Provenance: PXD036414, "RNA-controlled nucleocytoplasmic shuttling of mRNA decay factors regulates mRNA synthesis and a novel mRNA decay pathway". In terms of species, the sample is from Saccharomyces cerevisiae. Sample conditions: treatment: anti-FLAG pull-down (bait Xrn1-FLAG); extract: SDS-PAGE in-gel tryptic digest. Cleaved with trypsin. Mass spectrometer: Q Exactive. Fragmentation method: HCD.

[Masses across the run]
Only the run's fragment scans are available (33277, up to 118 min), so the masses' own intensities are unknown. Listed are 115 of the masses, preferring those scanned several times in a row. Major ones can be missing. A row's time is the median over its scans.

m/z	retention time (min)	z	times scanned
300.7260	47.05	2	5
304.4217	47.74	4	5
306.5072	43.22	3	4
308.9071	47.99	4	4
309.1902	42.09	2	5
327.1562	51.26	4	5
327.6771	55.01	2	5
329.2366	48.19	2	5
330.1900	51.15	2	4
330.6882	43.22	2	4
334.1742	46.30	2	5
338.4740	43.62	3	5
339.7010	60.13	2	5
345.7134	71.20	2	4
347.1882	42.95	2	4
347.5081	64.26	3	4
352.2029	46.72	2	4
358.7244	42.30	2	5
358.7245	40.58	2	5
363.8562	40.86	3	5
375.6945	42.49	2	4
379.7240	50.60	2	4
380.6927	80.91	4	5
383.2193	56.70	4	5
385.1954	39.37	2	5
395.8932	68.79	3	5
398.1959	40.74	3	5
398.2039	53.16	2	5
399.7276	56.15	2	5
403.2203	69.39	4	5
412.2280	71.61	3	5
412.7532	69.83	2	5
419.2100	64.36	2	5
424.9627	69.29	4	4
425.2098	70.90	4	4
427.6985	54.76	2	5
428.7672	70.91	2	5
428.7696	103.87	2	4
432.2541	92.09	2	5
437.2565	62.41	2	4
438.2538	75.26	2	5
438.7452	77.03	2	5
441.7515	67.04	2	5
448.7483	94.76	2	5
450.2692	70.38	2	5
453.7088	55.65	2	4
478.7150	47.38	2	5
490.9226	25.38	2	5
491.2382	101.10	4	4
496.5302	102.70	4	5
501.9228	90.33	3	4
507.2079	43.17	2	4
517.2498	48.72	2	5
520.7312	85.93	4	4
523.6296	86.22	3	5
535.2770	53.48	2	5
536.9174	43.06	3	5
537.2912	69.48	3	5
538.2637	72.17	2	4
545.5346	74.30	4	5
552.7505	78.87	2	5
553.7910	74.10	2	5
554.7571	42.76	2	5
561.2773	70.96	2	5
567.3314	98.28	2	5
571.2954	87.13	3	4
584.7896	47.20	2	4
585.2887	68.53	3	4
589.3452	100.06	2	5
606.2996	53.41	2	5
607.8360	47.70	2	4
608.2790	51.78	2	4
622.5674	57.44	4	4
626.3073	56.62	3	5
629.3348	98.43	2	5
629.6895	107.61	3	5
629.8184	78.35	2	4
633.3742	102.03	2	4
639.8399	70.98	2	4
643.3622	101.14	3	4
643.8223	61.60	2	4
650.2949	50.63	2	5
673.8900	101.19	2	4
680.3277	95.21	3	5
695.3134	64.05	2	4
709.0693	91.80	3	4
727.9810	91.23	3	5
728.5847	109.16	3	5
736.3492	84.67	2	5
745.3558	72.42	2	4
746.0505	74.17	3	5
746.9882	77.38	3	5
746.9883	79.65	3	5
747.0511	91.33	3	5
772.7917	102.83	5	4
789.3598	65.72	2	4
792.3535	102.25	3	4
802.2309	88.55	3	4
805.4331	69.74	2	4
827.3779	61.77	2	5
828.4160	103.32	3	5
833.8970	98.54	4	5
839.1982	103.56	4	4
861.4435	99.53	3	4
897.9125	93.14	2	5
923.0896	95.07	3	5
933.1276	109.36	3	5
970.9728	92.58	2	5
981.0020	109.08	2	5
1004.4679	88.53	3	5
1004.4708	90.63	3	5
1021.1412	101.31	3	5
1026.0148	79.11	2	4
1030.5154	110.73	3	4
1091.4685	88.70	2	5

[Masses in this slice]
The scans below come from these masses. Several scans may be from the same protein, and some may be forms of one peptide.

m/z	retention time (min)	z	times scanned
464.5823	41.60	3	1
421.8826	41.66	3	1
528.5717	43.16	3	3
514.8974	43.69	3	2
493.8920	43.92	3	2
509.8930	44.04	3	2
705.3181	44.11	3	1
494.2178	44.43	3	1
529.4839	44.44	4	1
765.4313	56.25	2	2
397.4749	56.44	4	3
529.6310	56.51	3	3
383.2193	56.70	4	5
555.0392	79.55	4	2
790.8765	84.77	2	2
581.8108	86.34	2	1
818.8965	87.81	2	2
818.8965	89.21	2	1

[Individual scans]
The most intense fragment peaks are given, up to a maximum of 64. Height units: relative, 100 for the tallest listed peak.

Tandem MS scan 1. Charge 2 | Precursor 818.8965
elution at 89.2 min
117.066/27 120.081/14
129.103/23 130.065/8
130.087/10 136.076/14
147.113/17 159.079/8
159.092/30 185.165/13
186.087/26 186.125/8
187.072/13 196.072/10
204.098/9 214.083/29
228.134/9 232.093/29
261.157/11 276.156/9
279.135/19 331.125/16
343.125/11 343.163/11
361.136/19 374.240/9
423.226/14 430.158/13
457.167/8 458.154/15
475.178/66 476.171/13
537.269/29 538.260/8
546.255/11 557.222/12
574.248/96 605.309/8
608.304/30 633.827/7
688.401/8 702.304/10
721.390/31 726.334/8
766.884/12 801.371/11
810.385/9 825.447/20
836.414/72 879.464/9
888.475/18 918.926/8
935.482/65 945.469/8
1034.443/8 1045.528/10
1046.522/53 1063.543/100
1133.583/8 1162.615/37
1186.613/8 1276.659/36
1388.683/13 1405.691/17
Interpretation: [+57.0215]-SSENVQVDLANFEK, low
Peak identities:
mz,ion
117.07,a1
120.08,immonium F
129.10,y1-H2O
130.09,y1-NH3
147.11,y1
186.09,AN internal
204.10,a2
214.08,b2-H2O
228.13,VQ internal
232.09,b2
276.16,y2
331.13,SEN internal
343.13,b3-H2O
343.16,ENV internal
361.14,b3
423.23,y3
457.17,b4-H2O
458.15,b4-NH3
475.18,b4
537.27,y4
546.26,a5
557.22,b5-NH3
574.25,b5
608.30,y5
702.30,b6
721.39,y6
801.37,b7
810.39,precursor-NH3++
836.41,y7
935.48,y8
1045.53,y9-H2O
1046.52,y9-NH3
1063.54,y9
1162.62,y10
1276.66,y11
1388.68,y12-NH3
1405.69,y12

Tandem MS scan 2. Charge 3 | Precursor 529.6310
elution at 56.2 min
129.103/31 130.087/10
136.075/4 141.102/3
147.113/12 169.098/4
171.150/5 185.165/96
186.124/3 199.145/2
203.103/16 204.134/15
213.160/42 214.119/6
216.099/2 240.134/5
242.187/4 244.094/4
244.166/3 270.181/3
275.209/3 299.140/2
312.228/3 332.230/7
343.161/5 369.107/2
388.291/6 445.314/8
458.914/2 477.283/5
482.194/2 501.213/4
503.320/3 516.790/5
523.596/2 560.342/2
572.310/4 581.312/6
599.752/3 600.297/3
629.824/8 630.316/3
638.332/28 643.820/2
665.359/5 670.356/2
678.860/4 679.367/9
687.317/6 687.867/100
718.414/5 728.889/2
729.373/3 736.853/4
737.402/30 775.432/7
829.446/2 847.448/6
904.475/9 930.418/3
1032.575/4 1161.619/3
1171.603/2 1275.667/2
Interpretation: IVVNEK[+57.0215]ESQDLKK, low; alternatively IVVNEKESQDLK[+57.0215]K, very low
The fragments leave the site open.
Peak identities for the leading candidate:
mz,ion
129.10,y1-H2O
130.09,y1-NH3
147.11,y1
171.15,VV-CO internal
185.17,a2
186.12,VN-CO internal
199.15,VV internal
213.16,b2
214.12,VN internal
216.10,SQ internal
242.19,LK internal
244.09,NE internal
275.21,y2
312.23,b3
343.16,VNE internal
388.29,y3
458.91,y11+++
503.32,y4
516.79,y8++
572.31,y9-H2O++
581.31,y9++
600.30,b10++
629.82,y10-NH3++
638.33,y10++
678.86,y11-H2O++
687.87,y11++
718.41,y6
728.89,y12-NH3++
737.40,y12++
829.45,y7-H2O
847.45,y7
1032.58,y8
1161.62,y9
1275.67,y10

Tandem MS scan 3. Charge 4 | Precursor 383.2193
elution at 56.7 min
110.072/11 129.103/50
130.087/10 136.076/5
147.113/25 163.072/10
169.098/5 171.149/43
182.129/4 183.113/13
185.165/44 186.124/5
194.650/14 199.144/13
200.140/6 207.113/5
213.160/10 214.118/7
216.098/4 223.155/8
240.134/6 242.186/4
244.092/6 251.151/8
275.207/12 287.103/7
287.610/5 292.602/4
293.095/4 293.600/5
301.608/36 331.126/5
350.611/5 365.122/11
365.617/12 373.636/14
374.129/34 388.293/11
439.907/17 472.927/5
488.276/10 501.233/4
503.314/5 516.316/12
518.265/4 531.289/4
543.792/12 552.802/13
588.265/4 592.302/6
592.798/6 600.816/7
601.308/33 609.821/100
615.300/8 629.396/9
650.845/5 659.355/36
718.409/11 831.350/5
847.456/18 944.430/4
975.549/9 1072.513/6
Interpretation: IVVNEKESQDLKK, high
Peak identities:
mz,ion
129.10,y1-H2O
130.09,y1-NH3
147.11,y1
171.15,VV-CO internal
185.17,a2
186.12,VN-CO internal
194.65,y3++
199.14,VV internal
213.16,b2
214.12,VN internal
216.10,SQ internal
242.19,LK internal
244.09,NE internal
275.21,y2
331.13,SQD internal
388.29,y3
439.91,y11+++
472.93,y12+++
488.28,y8++
501.23,NEKE internal
503.31,y4
543.79,y9-H2O++
552.80,y9++
600.82,y10-H2O++
601.31,y10-NH3++
609.82,y10++
650.85,y11-NH3++
659.36,y11++
718.41,y6
847.46,y7
975.55,y8

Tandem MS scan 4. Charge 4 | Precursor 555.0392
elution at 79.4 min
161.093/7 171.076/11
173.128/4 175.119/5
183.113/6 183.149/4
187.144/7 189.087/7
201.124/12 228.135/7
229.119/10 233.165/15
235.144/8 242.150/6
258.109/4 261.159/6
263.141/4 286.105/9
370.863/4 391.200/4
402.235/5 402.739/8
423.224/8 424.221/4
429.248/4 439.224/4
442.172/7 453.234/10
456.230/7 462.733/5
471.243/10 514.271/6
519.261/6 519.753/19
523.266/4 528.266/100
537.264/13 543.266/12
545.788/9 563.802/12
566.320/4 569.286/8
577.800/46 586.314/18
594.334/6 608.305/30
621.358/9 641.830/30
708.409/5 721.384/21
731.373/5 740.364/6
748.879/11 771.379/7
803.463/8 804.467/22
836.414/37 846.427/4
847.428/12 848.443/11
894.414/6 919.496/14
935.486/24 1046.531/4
Interpretation: RPAQK[+57.0215]SSENVQVDLANFEK, low; alternatively RPAQKSSE[+57.0215]NVQVDLANFEK, very low; alternatively [+57.0215]-RPAQKSSENVQVDLANFEK, very low
The fragments leave the site open.
Peak identities for the leading candidate:
mz,ion
201.12,DL-CO internal
228.14,VQ internal
229.12,DL internal
423.22,y3
462.73,b8-NH3++
471.24,b8++
519.26,y4-H2O
519.75,b9-NH3++
523.27,y9-H2O++
528.27,b9++
537.26,y4
569.29,b10-NH3++
577.80,b10++
608.31,y5
641.83,b11++
721.38,y6
740.36,b13-NH3++
748.88,b13++
836.41,y7
935.49,y8

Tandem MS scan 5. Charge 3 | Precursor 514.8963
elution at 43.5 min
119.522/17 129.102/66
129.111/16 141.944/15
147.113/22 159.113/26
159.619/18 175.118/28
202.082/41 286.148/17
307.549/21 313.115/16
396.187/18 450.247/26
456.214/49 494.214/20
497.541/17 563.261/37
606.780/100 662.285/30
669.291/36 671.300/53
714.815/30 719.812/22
Interpretation: NSESVDNKSM[+31.9898]GSQK, medium
Peak identities:
mz,ion
129.10,y1-H2O
147.11,y1
202.08,b2
313.12,b3-H2O
456.21,y8++
563.26,y10++
606.78,y11++
662.29,y12-H2O++
669.29,y6
671.30,y12++
714.82,y13++

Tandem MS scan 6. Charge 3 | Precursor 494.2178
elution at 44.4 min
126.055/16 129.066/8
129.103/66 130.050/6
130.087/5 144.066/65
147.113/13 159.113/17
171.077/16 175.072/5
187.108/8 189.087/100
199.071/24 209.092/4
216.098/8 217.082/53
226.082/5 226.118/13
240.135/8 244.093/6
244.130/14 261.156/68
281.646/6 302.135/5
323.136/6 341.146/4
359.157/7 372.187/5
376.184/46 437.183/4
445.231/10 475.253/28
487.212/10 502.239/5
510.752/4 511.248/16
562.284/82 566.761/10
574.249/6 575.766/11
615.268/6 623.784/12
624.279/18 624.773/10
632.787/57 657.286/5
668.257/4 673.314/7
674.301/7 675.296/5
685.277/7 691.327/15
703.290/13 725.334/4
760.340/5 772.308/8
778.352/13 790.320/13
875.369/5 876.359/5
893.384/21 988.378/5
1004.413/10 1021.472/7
Interpretation: DTNEKN[+0.9840]SESVDNK, high
Peak identities:
mz,ion
129.10,y1-H2O
130.09,y1-NH3
147.11,y1
159.11,SV-CO internal
187.11,SV internal
189.09,a2
199.07,b2-H2O
216.10,TN internal
217.08,b2
226.08,NE-H2O internal
244.09,NE internal
244.13,y2-NH3
261.16,y2
281.65,y5++
302.14,SVD internal
359.16,y3-NH3
372.19,NEK internal
376.18,y3
475.25,y4
487.21,NEKN[+0.9840] internal
502.24,y9-H2O++
511.25,y9++
562.28,y5
566.76,y10-H2O++
575.77,y10++
623.78,y11-H2O++
624.28,y11-NH3++
632.79,y11++
673.31,y6-H2O
674.30,y6-NH3
675.30,a6
685.28,b6-H2O
691.33,y6
703.29,b6
772.31,b7-H2O
778.35,y7
790.32,b7
875.37,y8-H2O
876.36,y8-NH3
893.38,y8
988.38,b9-H2O
1021.47,y9

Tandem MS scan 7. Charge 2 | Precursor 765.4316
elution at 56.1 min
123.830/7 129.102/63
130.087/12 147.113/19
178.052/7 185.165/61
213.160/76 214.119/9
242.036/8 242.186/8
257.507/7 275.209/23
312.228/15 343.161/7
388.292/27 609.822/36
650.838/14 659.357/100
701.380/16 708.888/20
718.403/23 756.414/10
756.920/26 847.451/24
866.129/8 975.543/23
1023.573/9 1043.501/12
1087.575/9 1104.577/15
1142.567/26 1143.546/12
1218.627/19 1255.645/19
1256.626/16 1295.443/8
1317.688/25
The same neutral mass as scan 3, at another charge. The peaks in common include scan 3's y1, y2, y3, y6, y7, y8, y10++ and y11++.
Interpretation: IVVNEKESQDLKK, high
Peak identities:
mz,ion
129.10,y1-H2O
130.09,y1-NH3
147.11,y1
185.17,a2
213.16,b2
214.12,VN internal
242.19,LK internal
275.21,y2
312.23,b3
343.16,VNE internal
388.29,y3
609.82,y10++
650.84,y11-NH3++
659.36,y11++
701.38,y6-NH3
708.89,y12++
718.40,y6
756.41,precursor-H2O++
756.92,precursor-NH3++
847.45,y7
975.54,y8
1087.58,y9-NH3
1104.58,y9
1142.57,b10
1218.63,y10
1255.65,b11
1317.69,y11

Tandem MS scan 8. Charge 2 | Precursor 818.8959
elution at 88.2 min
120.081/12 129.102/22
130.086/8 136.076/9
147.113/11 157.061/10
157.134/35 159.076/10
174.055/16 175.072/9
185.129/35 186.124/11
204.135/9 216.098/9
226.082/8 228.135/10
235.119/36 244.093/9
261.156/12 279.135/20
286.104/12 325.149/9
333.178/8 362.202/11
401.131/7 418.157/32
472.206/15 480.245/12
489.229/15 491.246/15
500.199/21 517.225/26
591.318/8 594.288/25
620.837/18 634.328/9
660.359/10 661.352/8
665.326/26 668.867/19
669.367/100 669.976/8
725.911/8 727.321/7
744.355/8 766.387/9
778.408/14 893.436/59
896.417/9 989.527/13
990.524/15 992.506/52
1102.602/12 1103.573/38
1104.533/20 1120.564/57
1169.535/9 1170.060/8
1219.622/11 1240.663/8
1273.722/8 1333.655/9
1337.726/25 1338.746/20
Interpretation: SSENVQVDLANFE[+57.0215]K, medium
Peak identities:
mz,ion
120.08,immonium F
129.10,y1-H2O
130.09,y1-NH3
147.11,y1
157.06,b2-H2O
175.07,b2
286.10,b3-H2O
333.18,y2
401.13,b4-NH3
418.16,b4
480.25,y3
489.23,a5
500.20,b5-NH3
517.23,b5
594.29,y4
665.33,y5
727.32,b7-NH3
744.36,b7
778.41,y6
893.44,y7
992.51,y8
1120.56,y9
1219.62,y10

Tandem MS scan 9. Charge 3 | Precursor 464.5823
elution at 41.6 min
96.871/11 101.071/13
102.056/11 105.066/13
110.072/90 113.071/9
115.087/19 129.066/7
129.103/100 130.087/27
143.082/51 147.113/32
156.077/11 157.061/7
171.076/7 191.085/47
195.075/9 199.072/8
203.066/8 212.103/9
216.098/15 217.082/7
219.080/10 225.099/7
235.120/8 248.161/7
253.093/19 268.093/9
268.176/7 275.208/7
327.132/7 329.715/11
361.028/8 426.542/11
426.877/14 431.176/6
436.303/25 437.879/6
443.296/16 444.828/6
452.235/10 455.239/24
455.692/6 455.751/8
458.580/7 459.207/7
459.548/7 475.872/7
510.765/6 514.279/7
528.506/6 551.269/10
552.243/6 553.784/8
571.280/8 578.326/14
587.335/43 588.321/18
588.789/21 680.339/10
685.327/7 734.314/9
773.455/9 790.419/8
Interpretation: SMGSQKDSKPAKK, fairly high
Peak identities:
mz,ion
101.07,immonium Q
129.10,y1-H2O
130.09,y1-NH3
147.11,y1
191.09,a2
219.08,b2
275.21,y2
329.72,y6++
443.30,y4
458.58,precursor-H2O+++
578.33,y11-H2O++
587.34,y11++
734.31,b7
773.46,y7

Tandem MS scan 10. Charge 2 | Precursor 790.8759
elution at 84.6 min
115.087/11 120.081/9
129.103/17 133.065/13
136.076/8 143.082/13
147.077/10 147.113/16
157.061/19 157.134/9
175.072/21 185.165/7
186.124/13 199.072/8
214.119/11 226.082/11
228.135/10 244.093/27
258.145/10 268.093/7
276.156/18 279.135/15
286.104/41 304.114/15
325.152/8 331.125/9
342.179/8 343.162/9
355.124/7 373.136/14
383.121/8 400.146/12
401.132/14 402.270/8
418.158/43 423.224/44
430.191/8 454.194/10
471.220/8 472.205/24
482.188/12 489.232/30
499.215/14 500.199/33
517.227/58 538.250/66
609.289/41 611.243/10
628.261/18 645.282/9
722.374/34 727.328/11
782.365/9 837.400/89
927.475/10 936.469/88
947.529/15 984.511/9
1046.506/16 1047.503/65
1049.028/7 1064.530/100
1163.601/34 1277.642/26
Interpretation: SSENVQVDLAN[+0.9840]FEK, high
Peak identities:
mz,ion
120.08,immonium F
129.10,y1-H2O
147.08,a2
147.11,y1
157.06,b2-H2O
175.07,b2
186.12,NV-CO internal
214.12,NV internal
226.08,EN-H2O internal
228.14,VQ internal
244.09,EN internal
258.15,y2-H2O
276.16,y2
286.10,b3-H2O
304.11,b3
325.15,ENV-H2O internal
331.13,SEN internal
342.18,NVQ internal
343.16,ENV internal
400.15,b4-H2O
401.13,b4-NH3
418.16,b4
423.22,y3
430.19,SENV internal
471.22,ENVQ internal
489.23,a5
499.22,b5-H2O
500.20,b5-NH3
517.23,b5
538.25,y4
609.29,y5
628.26,b6-NH3
645.28,b6
722.37,y6
727.33,b7-NH3
782.37,precursor-NH3++
837.40,y7
936.47,y8
1047.50,y9-NH3
1064.53,y9
1163.60,y10
1277.64,y11

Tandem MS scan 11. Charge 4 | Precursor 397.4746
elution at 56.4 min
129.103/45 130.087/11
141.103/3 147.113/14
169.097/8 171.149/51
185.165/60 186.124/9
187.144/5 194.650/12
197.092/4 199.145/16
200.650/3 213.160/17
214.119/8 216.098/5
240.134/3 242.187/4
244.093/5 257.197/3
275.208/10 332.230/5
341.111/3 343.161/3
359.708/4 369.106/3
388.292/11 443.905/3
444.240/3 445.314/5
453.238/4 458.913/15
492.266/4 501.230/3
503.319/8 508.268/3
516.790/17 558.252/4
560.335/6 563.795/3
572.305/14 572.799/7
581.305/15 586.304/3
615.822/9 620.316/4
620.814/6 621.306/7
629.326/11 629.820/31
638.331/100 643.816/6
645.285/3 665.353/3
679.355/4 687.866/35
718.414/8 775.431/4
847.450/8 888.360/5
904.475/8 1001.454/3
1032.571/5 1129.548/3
Interpretation: IVVNEK[+57.0215]ESQDLKK, low; alternatively IVVNEKE[+57.0215]SQDLKK, very low
The fragments leave the site open.
Peak identities for the leading candidate:
mz,ion
129.10,y1-H2O
130.09,y1-NH3
147.11,y1
171.15,VV-CO internal
185.17,a2
186.12,VN-CO internal
194.65,y3++
199.15,VV internal
213.16,b2
214.12,VN internal
216.10,SQ internal
242.19,LK internal
244.09,NE internal
257.20,y2-H2O
275.21,y2
343.16,VNE internal
359.71,y6++
388.29,y3
458.91,y11+++
503.32,y4
516.79,y8++
558.25,NEK[+57.0215]E internal
572.31,y9-H2O++
572.80,y9-NH3++
581.31,y9++
629.33,y10-H2O++
629.82,y10-NH3++
638.33,y10++
679.36,y11-NH3++
687.87,y11++
718.41,y6
847.45,y7
1032.57,y8

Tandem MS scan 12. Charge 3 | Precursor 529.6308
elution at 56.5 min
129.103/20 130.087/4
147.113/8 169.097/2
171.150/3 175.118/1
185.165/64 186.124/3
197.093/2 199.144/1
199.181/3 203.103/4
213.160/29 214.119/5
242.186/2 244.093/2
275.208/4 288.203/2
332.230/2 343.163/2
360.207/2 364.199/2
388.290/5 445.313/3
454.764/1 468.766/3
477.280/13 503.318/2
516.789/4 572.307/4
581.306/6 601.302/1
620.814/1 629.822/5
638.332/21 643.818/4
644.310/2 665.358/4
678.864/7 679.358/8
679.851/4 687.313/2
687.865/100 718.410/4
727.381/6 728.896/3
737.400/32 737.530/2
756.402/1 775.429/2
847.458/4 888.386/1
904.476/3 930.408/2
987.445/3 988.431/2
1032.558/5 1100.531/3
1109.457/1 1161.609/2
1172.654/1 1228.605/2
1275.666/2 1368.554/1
Interpretation: IVVNEK[+57.0215]ESQDLKK, low; alternatively IVVNEKE[+57.0215]SQDLKK, very low
The fragments leave the site open.
Peak identities for the leading candidate:
mz,ion
129.10,y1-H2O
130.09,y1-NH3
147.11,y1
171.15,VV-CO internal
185.17,a2
186.12,VN-CO internal
199.14,VV internal
213.16,b2
214.12,VN internal
242.19,LK internal
244.09,NE internal
275.21,y2
343.16,VNE internal
388.29,y3
503.32,y4
516.79,y8++
572.31,y9-H2O++
581.31,y9++
629.82,y10-NH3++
638.33,y10++
678.86,y11-H2O++
679.36,y11-NH3++
687.87,y11++
718.41,y6
737.40,y12++
847.46,y7
1032.56,y8
1161.61,y9
1275.67,y10

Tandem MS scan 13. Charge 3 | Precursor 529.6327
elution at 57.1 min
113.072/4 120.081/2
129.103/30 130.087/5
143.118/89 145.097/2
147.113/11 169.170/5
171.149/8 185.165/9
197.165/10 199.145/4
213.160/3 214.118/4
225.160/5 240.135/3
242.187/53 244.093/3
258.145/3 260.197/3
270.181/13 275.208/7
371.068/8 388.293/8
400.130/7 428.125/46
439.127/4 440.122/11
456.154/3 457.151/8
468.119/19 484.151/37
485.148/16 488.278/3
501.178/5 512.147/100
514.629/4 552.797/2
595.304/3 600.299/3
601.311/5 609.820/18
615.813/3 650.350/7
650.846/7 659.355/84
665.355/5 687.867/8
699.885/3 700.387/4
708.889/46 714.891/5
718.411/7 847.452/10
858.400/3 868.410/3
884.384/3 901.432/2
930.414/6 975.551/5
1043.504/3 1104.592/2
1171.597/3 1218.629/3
Against scan 7, the neutral mass is about 57.03 Da heavier. Recurring here: that scan's y6, y7, y8, y9, y10, y10++, y11++ and y12++. Shifted by that mass: that scan's b2 to 270.18.
Interpretation: [+57.0215]-IVVNEKESQDLKK, medium
Peak identities:
mz,ion
129.10,y1-H2O
130.09,y1-NH3
143.12,a1
147.11,y1
171.15,VV-CO internal
199.15,VV internal
214.12,VN internal
240.14,EK-H2O internal
242.19,a2
244.09,NE internal
258.15,EK internal
270.18,b2
275.21,y2
388.29,y3
488.28,y8++
552.80,y9++
595.30,b5-NH3
600.30,b10++
601.31,y10-NH3++
609.82,y10++
650.35,y11-H2O++
650.85,y11-NH3++
659.36,y11++
699.89,y12-H2O++
700.39,y12-H2O++ M+1
708.89,y12++
718.41,y6
847.45,y7
975.55,y8
1104.59,y9
1218.63,y10

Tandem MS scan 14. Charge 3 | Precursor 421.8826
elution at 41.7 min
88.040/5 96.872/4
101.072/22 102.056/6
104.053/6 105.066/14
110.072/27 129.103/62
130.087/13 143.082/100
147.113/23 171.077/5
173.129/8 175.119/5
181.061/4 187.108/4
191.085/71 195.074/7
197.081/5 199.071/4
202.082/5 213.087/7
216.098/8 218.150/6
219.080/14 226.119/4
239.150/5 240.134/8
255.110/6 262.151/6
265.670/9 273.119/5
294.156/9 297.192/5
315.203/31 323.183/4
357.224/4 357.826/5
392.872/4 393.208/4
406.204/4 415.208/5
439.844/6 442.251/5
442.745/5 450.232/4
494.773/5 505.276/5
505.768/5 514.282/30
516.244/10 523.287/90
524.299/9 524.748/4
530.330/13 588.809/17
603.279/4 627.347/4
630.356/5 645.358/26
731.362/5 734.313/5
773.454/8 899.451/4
Relative to scan 9, the neutral mass is about 128.10 Da lighter. Shared peaks include scan 9's b2, b7 and y1. Shifted by that mass, divided by the ion's charge: scan 9's y4 to 315.20 (y3 here), y6++ to 265.67 (y5++ here), y7 to 645.36 (y6 here), y11++ to 523.29 (y10++ here).
Interpretation: SMGSQKDSKPAK, high
Peak identities:
mz,ion
88.04,immonium D
101.07,immonium Q
104.05,immonium M
129.10,y1-H2O
130.09,y1-NH3
147.11,y1
191.09,a2
216.10,SQ internal
218.15,y2
219.08,b2
255.11,GSQ-H2O internal
265.67,y5++
273.12,GSQ internal
297.19,y3-H2O
315.20,y3
323.18,y6++
392.87,y11+++
393.21,y11+++ M+1
442.25,y8-H2O++
442.75,y8-NH3++
494.77,y9++
514.28,y10-H2O++
523.29,y10++
530.33,y5
588.81,y11++
627.35,y6-H2O
645.36,y6
734.31,b7
773.45,y7

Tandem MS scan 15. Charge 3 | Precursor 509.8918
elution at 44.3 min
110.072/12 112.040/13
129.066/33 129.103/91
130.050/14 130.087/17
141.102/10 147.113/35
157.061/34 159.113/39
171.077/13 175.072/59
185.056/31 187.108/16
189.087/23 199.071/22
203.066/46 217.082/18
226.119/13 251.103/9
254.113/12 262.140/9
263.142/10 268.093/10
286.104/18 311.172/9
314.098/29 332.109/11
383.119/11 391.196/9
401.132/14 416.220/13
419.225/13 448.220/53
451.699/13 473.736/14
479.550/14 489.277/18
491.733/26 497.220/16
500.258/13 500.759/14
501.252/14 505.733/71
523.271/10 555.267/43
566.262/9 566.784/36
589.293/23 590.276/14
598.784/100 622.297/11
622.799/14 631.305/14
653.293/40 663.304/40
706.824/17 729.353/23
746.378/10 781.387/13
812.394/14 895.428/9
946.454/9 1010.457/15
Interpretation: N[+0.9840]SESVDNKSM[+15.9949]GSQK, high
Peak identities:
mz,ion
129.10,y1-H2O
130.09,y1-NH3
147.11,y1
159.11,SV-CO internal
175.07,a2
185.06,b2-H2O
187.11,SV internal
189.09,SE-CO internal
199.07,SE-H2O internal
203.07,b2
217.08,SE internal
314.10,b3-H2O
332.11,b3
391.20,y7++
401.13,b4-H2O
416.22,y8-CH4SO++
419.23,y4
448.22,y8++
473.74,y9-CH4SO++
497.22,y9-NH3++
505.73,y9++
523.27,y10-CH4SO++
555.27,y10++
566.26,y5
566.78,y11-CH4SO++
589.29,y6-CH4SO
598.78,y11++
631.31,y12-CH4SO++
653.29,y6
663.30,y12++
706.82,y13++
781.39,y7
895.43,y8
946.45,y9-CH4SO
1010.46,y9

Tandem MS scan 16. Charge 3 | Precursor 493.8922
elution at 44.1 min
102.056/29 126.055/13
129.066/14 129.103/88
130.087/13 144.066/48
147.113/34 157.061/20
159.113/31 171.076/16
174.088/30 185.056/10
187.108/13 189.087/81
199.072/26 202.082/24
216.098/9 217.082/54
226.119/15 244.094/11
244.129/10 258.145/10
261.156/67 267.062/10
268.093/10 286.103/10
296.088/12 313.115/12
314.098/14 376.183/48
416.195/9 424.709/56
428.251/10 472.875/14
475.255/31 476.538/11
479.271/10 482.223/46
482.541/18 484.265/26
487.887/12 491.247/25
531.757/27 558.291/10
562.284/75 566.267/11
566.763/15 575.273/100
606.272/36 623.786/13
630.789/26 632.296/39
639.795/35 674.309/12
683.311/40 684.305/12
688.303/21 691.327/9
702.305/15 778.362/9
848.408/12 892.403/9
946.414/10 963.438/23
Against scan 6, this peptide measures about 0.98 Da lighter. Shared peaks include scan 6's b2, y1, y2, y3, y4, y5, y6 and y7. Moved by the same mass, divided by the ion's charge: scan 6's b6 to 702.31, y8 to 892.40, y10++ to 575.27, y11++ to 632.30.
Interpretation: DTNEKNSESVDNK, high
Peak identities:
mz,ion
102.06,immonium E
129.10,y1-H2O
130.09,y1-NH3
147.11,y1
159.11,SV-CO internal
174.09,NS-CO internal
187.11,SV internal
189.09,a2
199.07,b2-H2O
202.08,NS internal
216.10,TN internal
217.08,b2
244.09,NE internal
244.13,y2-NH3
258.15,EK internal
261.16,y2
313.12,b3-H2O
314.10,b3-NH3
376.18,y3
475.26,y4
487.89,precursor-H2O+++
562.28,y5
566.27,y10-H2O++
566.76,y10-NH3++
575.27,y10++
623.79,y11-NH3++
632.30,y11++
674.31,a6
691.33,y6
702.31,b6
778.36,y7
892.40,y8

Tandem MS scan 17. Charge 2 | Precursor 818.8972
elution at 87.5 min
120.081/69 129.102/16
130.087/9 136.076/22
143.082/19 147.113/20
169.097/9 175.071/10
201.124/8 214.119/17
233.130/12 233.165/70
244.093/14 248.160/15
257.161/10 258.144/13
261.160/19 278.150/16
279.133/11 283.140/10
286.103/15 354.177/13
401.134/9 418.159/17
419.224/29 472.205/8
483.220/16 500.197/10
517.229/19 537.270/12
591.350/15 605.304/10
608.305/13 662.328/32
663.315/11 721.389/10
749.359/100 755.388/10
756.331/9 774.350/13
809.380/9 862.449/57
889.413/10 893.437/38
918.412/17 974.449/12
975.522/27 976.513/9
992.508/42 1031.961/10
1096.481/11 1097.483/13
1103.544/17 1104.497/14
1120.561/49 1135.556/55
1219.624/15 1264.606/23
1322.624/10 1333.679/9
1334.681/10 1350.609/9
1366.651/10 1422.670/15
Relative to scan 10, the neutral mass is about 56.04 Da heavier. The peaks in common include that scan's b2, b4, b5 and y1. Shifted by that mass: that scan's y7 to 893.44, y8 to 992.51, y9 to 1120.56, y10 to 1219.62, y11 to 1333.68.
Interpretation: SSENVQVD[+57.0215]LANFEK, fairly high
Peak identities:
mz,ion
120.08,immonium F
129.10,y1-H2O
130.09,y1-NH3
147.11,y1
175.07,b2
258.14,y2-H2O
286.10,b3-H2O
401.13,b4-NH3
418.16,b4
500.20,b5-NH3
517.23,b5
537.27,y4
608.31,y5
721.39,y6
893.44,y7
992.51,y8
1103.54,y9-NH3
1120.56,y9
1219.62,y10
1333.68,y11
1334.68,y11 M+1

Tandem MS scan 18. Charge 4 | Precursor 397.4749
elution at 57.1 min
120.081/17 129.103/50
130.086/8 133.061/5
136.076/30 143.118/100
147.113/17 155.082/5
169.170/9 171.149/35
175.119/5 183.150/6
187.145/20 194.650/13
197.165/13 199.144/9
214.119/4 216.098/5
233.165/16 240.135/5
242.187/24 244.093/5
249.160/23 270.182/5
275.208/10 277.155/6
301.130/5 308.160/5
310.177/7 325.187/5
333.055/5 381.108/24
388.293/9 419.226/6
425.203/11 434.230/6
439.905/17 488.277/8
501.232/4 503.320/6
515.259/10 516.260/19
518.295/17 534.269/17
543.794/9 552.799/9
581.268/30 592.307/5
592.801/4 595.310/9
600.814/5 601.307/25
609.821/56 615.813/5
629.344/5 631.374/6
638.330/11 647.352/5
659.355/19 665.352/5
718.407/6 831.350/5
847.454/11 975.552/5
Against scan 7, the neutral mass is about 57.02 Da heavier. Shared peaks include that scan's y1, y2, y3, y6, y7, y8, y10++ and y11++. Shifted by that mass: that scan's b2 to 270.18.
Interpretation: [+57.0215]-IVVNEKESQDLKK, low
Peak identities:
mz,ion
129.10,y1-H2O
130.09,y1-NH3
143.12,a1
147.11,y1
171.15,VV-CO internal
194.65,y3++
199.14,VV internal
214.12,VN internal
216.10,SQ internal
242.19,a2
244.09,NE internal
270.18,b2
275.21,y2
388.29,y3
439.91,y11+++
488.28,y8++
501.23,NEKE internal
503.32,y4
534.27,b9-NH3++
543.79,y9-H2O++
552.80,y9++
595.31,b5-NH3
600.81,y10-H2O++
601.31,y10-NH3++
609.82,y10++
631.37,y5
659.36,y11++
718.41,y6
847.45,y7
975.55,y8

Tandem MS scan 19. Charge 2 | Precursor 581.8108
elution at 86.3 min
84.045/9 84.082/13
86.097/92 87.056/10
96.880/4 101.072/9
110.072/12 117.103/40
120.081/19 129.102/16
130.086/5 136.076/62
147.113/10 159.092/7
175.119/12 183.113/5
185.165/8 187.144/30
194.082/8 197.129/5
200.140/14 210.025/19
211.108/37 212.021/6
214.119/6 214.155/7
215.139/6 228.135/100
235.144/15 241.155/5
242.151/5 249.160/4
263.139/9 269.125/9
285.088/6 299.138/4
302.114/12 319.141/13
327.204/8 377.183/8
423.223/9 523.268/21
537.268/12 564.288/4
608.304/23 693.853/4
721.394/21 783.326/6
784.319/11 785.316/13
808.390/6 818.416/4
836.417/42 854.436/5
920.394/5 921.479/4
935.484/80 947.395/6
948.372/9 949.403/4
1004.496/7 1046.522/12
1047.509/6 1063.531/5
Relative to scan 17, the neutral mass is about 474.17 Da lighter. The peaks in common include that scan's y1, y4, y5 and y6.
Interpretation: VQVDLANFEK, high
Peak identities:
mz,ion
84.05,immonium E-H2O
84.08,immonium K-NH3
86.10,immonium L/I
87.06,immonium N
101.07,immonium Q
120.08,immonium F
129.10,y1-H2O
130.09,y1-NH3
147.11,y1
200.14,a2
211.11,b2-NH3
228.14,b2
327.20,b3
423.22,y3
523.27,y9-H2O++
537.27,y4
608.30,y5
721.39,y6
836.42,y7
935.48,y8
1046.52,y9-NH3

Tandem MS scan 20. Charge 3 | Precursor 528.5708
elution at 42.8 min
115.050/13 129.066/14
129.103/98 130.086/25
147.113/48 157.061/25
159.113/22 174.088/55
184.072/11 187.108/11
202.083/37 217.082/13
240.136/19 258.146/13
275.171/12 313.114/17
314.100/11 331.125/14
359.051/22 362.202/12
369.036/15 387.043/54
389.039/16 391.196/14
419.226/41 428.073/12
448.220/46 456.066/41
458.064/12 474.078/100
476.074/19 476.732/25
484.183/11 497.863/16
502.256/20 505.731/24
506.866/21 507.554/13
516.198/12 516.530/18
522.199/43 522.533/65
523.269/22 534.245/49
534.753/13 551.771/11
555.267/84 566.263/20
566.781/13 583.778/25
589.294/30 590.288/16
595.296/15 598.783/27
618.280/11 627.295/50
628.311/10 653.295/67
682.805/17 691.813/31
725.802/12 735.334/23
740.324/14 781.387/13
Against scan 15, this peptide measures about 56.04 Da heavier. Recurring here: that scan's y1, y4, y5, y6, y7, y7++ and y8++.
Interpretation: NSESVD[+57.0215]NKSM[+15.9949]GSQK, medium
Peak identities:
mz,ion
129.10,y1-H2O
130.09,y1-NH3
147.11,y1
174.09,a2
184.07,b2-H2O
202.08,b2
258.15,y2-NH3
275.17,y2
313.11,b3-H2O
314.10,b3-NH3
331.13,b3
362.20,y3
391.20,y7++
419.23,y4
448.22,y8++
534.25,y9++
566.26,y5
583.78,y10++
589.29,y6-CH4SO
595.30,y11-CH4SO++
618.28,y11-H2O++
627.30,y11++
653.30,y6
682.81,y12-H2O++
691.81,y12++
735.33,y13++
781.39,y7

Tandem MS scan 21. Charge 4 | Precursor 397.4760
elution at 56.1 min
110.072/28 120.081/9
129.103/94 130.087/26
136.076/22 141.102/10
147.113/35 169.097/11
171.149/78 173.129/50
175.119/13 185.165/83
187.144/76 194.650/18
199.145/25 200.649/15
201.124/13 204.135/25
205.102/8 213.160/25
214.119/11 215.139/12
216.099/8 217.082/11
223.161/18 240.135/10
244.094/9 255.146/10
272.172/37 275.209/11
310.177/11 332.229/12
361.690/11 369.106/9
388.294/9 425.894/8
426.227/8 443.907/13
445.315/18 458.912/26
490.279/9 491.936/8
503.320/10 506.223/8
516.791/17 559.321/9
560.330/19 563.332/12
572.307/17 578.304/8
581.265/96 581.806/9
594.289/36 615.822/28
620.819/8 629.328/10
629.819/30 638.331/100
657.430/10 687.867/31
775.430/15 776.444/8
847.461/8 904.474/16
Relative to scan 7, the neutral mass is about 57.03 Da heavier. The peaks in common include scan 7's b2 and y1. Moved by the same mass, divided by the ion's charge: that scan's y2 to 332.23, y3 to 445.32, y6 to 775.43, y7 to 904.47, y10++ to 638.33.
Interpretation: IVVNEKESQDLK[+57.0215]K, medium
Peak identities:
mz,ion
129.10,y1-H2O
130.09,y1-NH3
147.11,y1
185.17,a2
213.16,b2
223.16,y3++
332.23,y2
425.89,y10+++
426.23,y10+++ M+1
445.32,y3
458.91,y11+++
491.94,y12+++
516.79,y8++
572.31,y9-H2O++
629.33,y10-H2O++
629.82,y10-NH3++
638.33,y10++
687.87,y11++
775.43,y6
904.47,y7

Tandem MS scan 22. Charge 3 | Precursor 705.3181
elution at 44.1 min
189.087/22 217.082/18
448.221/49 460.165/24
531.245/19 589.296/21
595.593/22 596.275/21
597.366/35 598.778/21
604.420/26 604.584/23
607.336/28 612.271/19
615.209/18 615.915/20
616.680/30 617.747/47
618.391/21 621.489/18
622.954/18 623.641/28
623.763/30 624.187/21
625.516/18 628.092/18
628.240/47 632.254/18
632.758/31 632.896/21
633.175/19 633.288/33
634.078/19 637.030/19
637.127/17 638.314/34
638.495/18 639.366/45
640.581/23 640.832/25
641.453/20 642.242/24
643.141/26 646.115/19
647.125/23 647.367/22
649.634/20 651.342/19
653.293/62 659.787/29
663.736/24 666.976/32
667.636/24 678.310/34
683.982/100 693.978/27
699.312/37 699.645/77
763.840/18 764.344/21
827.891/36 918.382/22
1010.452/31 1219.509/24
Relative to scan 15, the neutral mass is about 586.28 Da heavier. Recurring here: that scan's y6, y8++, y9 and y11++. Shifted by that mass: that scan's b3 to 918.38 (b8 here).
Interpretation: DTNEKNSESVDNKSM[+15.9949]GSQK, fairly high
Peak identities:
mz,ion
189.09,a2
217.08,b2
448.22,y8++
460.17,b4
589.30,y6-CH4SO
598.78,y11++
633.29,y17+++
653.29,y6
666.98,y18+++
683.98,precursor-CH4SO+++
699.31,precursor-H2O+++
699.65,precursor-NH3+++
763.84,y14++
764.34,y14++ M+1
827.89,y15++
918.38,b8
1010.45,y9
1219.51,b11

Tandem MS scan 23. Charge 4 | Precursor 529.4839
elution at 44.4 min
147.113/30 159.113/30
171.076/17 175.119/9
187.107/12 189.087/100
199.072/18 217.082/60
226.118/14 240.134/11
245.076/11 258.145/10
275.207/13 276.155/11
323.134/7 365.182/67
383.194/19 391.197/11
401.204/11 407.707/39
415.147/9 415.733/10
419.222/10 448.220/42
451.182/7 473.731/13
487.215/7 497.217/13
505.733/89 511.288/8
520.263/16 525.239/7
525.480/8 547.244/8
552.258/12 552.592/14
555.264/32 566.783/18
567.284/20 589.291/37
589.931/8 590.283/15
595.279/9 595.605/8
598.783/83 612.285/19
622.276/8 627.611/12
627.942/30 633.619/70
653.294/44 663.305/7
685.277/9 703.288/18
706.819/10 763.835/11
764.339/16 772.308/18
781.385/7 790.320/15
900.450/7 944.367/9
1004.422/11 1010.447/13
Compared with scan 22, this peptide measures about 0.97 Da heavier. Shared peaks include that scan's b2, y6, y8++, y9 and y11++. Moved by the same mass, divided by the ion's charge: that scan's y14++ to 764.34, y17+++ to 633.62.
Interpretation: DTNEKN[+0.9840]SESVDNKSM[+15.9949]GSQK, medium; alternatively DTN[+0.9840]EKNSESVDNKSM[+15.9949]GSQK, very low
The fragments leave the site open.
Peak identities for the leading candidate:
mz,ion
147.11,y1
159.11,SV-CO internal
187.11,SV internal
189.09,a2
199.07,b2-H2O
217.08,b2
258.15,y2-NH3
391.20,y7++
419.22,y4
448.22,y8++
451.18,b8-H2O++
473.73,y9-CH4SO++
487.22,NEKN[+0.9840] internal
497.22,y9-NH3++
505.73,y9++
552.59,y15+++
555.26,y10++
566.78,y11-CH4SO++
567.28,y11-CH4SO++ M+1
589.29,y6-CH4SO
595.61,y16+++
598.78,y11++
633.62,y17+++
653.29,y6
663.31,y12++
685.28,b6-H2O
703.29,b6
706.82,y13++
764.34,y14++
772.31,b7-H2O
781.39,y7
790.32,b7
1010.45,y9

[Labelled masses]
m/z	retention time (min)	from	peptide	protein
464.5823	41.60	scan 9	SMGSQKDSKPAKK	XRN1
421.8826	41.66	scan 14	SMGSQKDSKPAK	XRN1
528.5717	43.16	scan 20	NSESVD[+57.0215]NKSM[+15.9949]GSQK (uncertain)	XRN1, if the peptide is right
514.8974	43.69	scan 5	NSESVDNKSM[+31.9898]GSQK (uncertain)	XRN1, if the peptide is right
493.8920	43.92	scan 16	DTNEKNSESVDNK	XRN1
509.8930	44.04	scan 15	N[+0.9840]SESVDNKSM[+15.9949]GSQK	XRN1
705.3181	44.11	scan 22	DTNEKNSESVDNKSM[+15.9949]GSQK	XRN1
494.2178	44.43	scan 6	DTNEKN[+0.9840]SESVDNK	XRN1
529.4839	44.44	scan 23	DTNEKN[+0.9840]SESVDNKSM[+15.9949]GSQK (site uncertain)	XRN1
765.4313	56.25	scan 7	IVVNEKESQDLKK	XRN1
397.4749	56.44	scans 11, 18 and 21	IVVNEKESQDLK[+57.0215]K (uncertain)	XRN1, if the peptide is right
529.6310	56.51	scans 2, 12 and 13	[+57.0215]-IVVNEKESQDLKK (uncertain)	XRN1, if the peptide is right
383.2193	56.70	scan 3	IVVNEKESQDLKK	XRN1
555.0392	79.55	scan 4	RPAQK[+57.0215]SSENVQVDLANFEK (only a guess)	XRN1, if the peptide is right
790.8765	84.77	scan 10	SSENVQVDLAN[+0.9840]FEK	XRN1
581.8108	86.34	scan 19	VQVDLANFEK	XRN1
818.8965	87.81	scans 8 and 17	SSENVQVD[+57.0215]LANFEK	XRN1
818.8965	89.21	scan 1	[+57.0215]-SSENVQVDLANFEK (only a guess)	XRN1, if the peptide is right

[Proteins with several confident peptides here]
- Scans 3, 6, 7, 9, 10, 14, 15, 16, 17, 19, 22 and 23: 8 peptides of 5'-3' exoribonuclease 1 (XRN1, P22147). These scans cover residues 1294-1319, 1329-1342 and 1460-1472 of its 1528 residues. Scans 1, 2, 4, 5, 8, 11, 12, 13, 18, 20 and 21 may belong here too.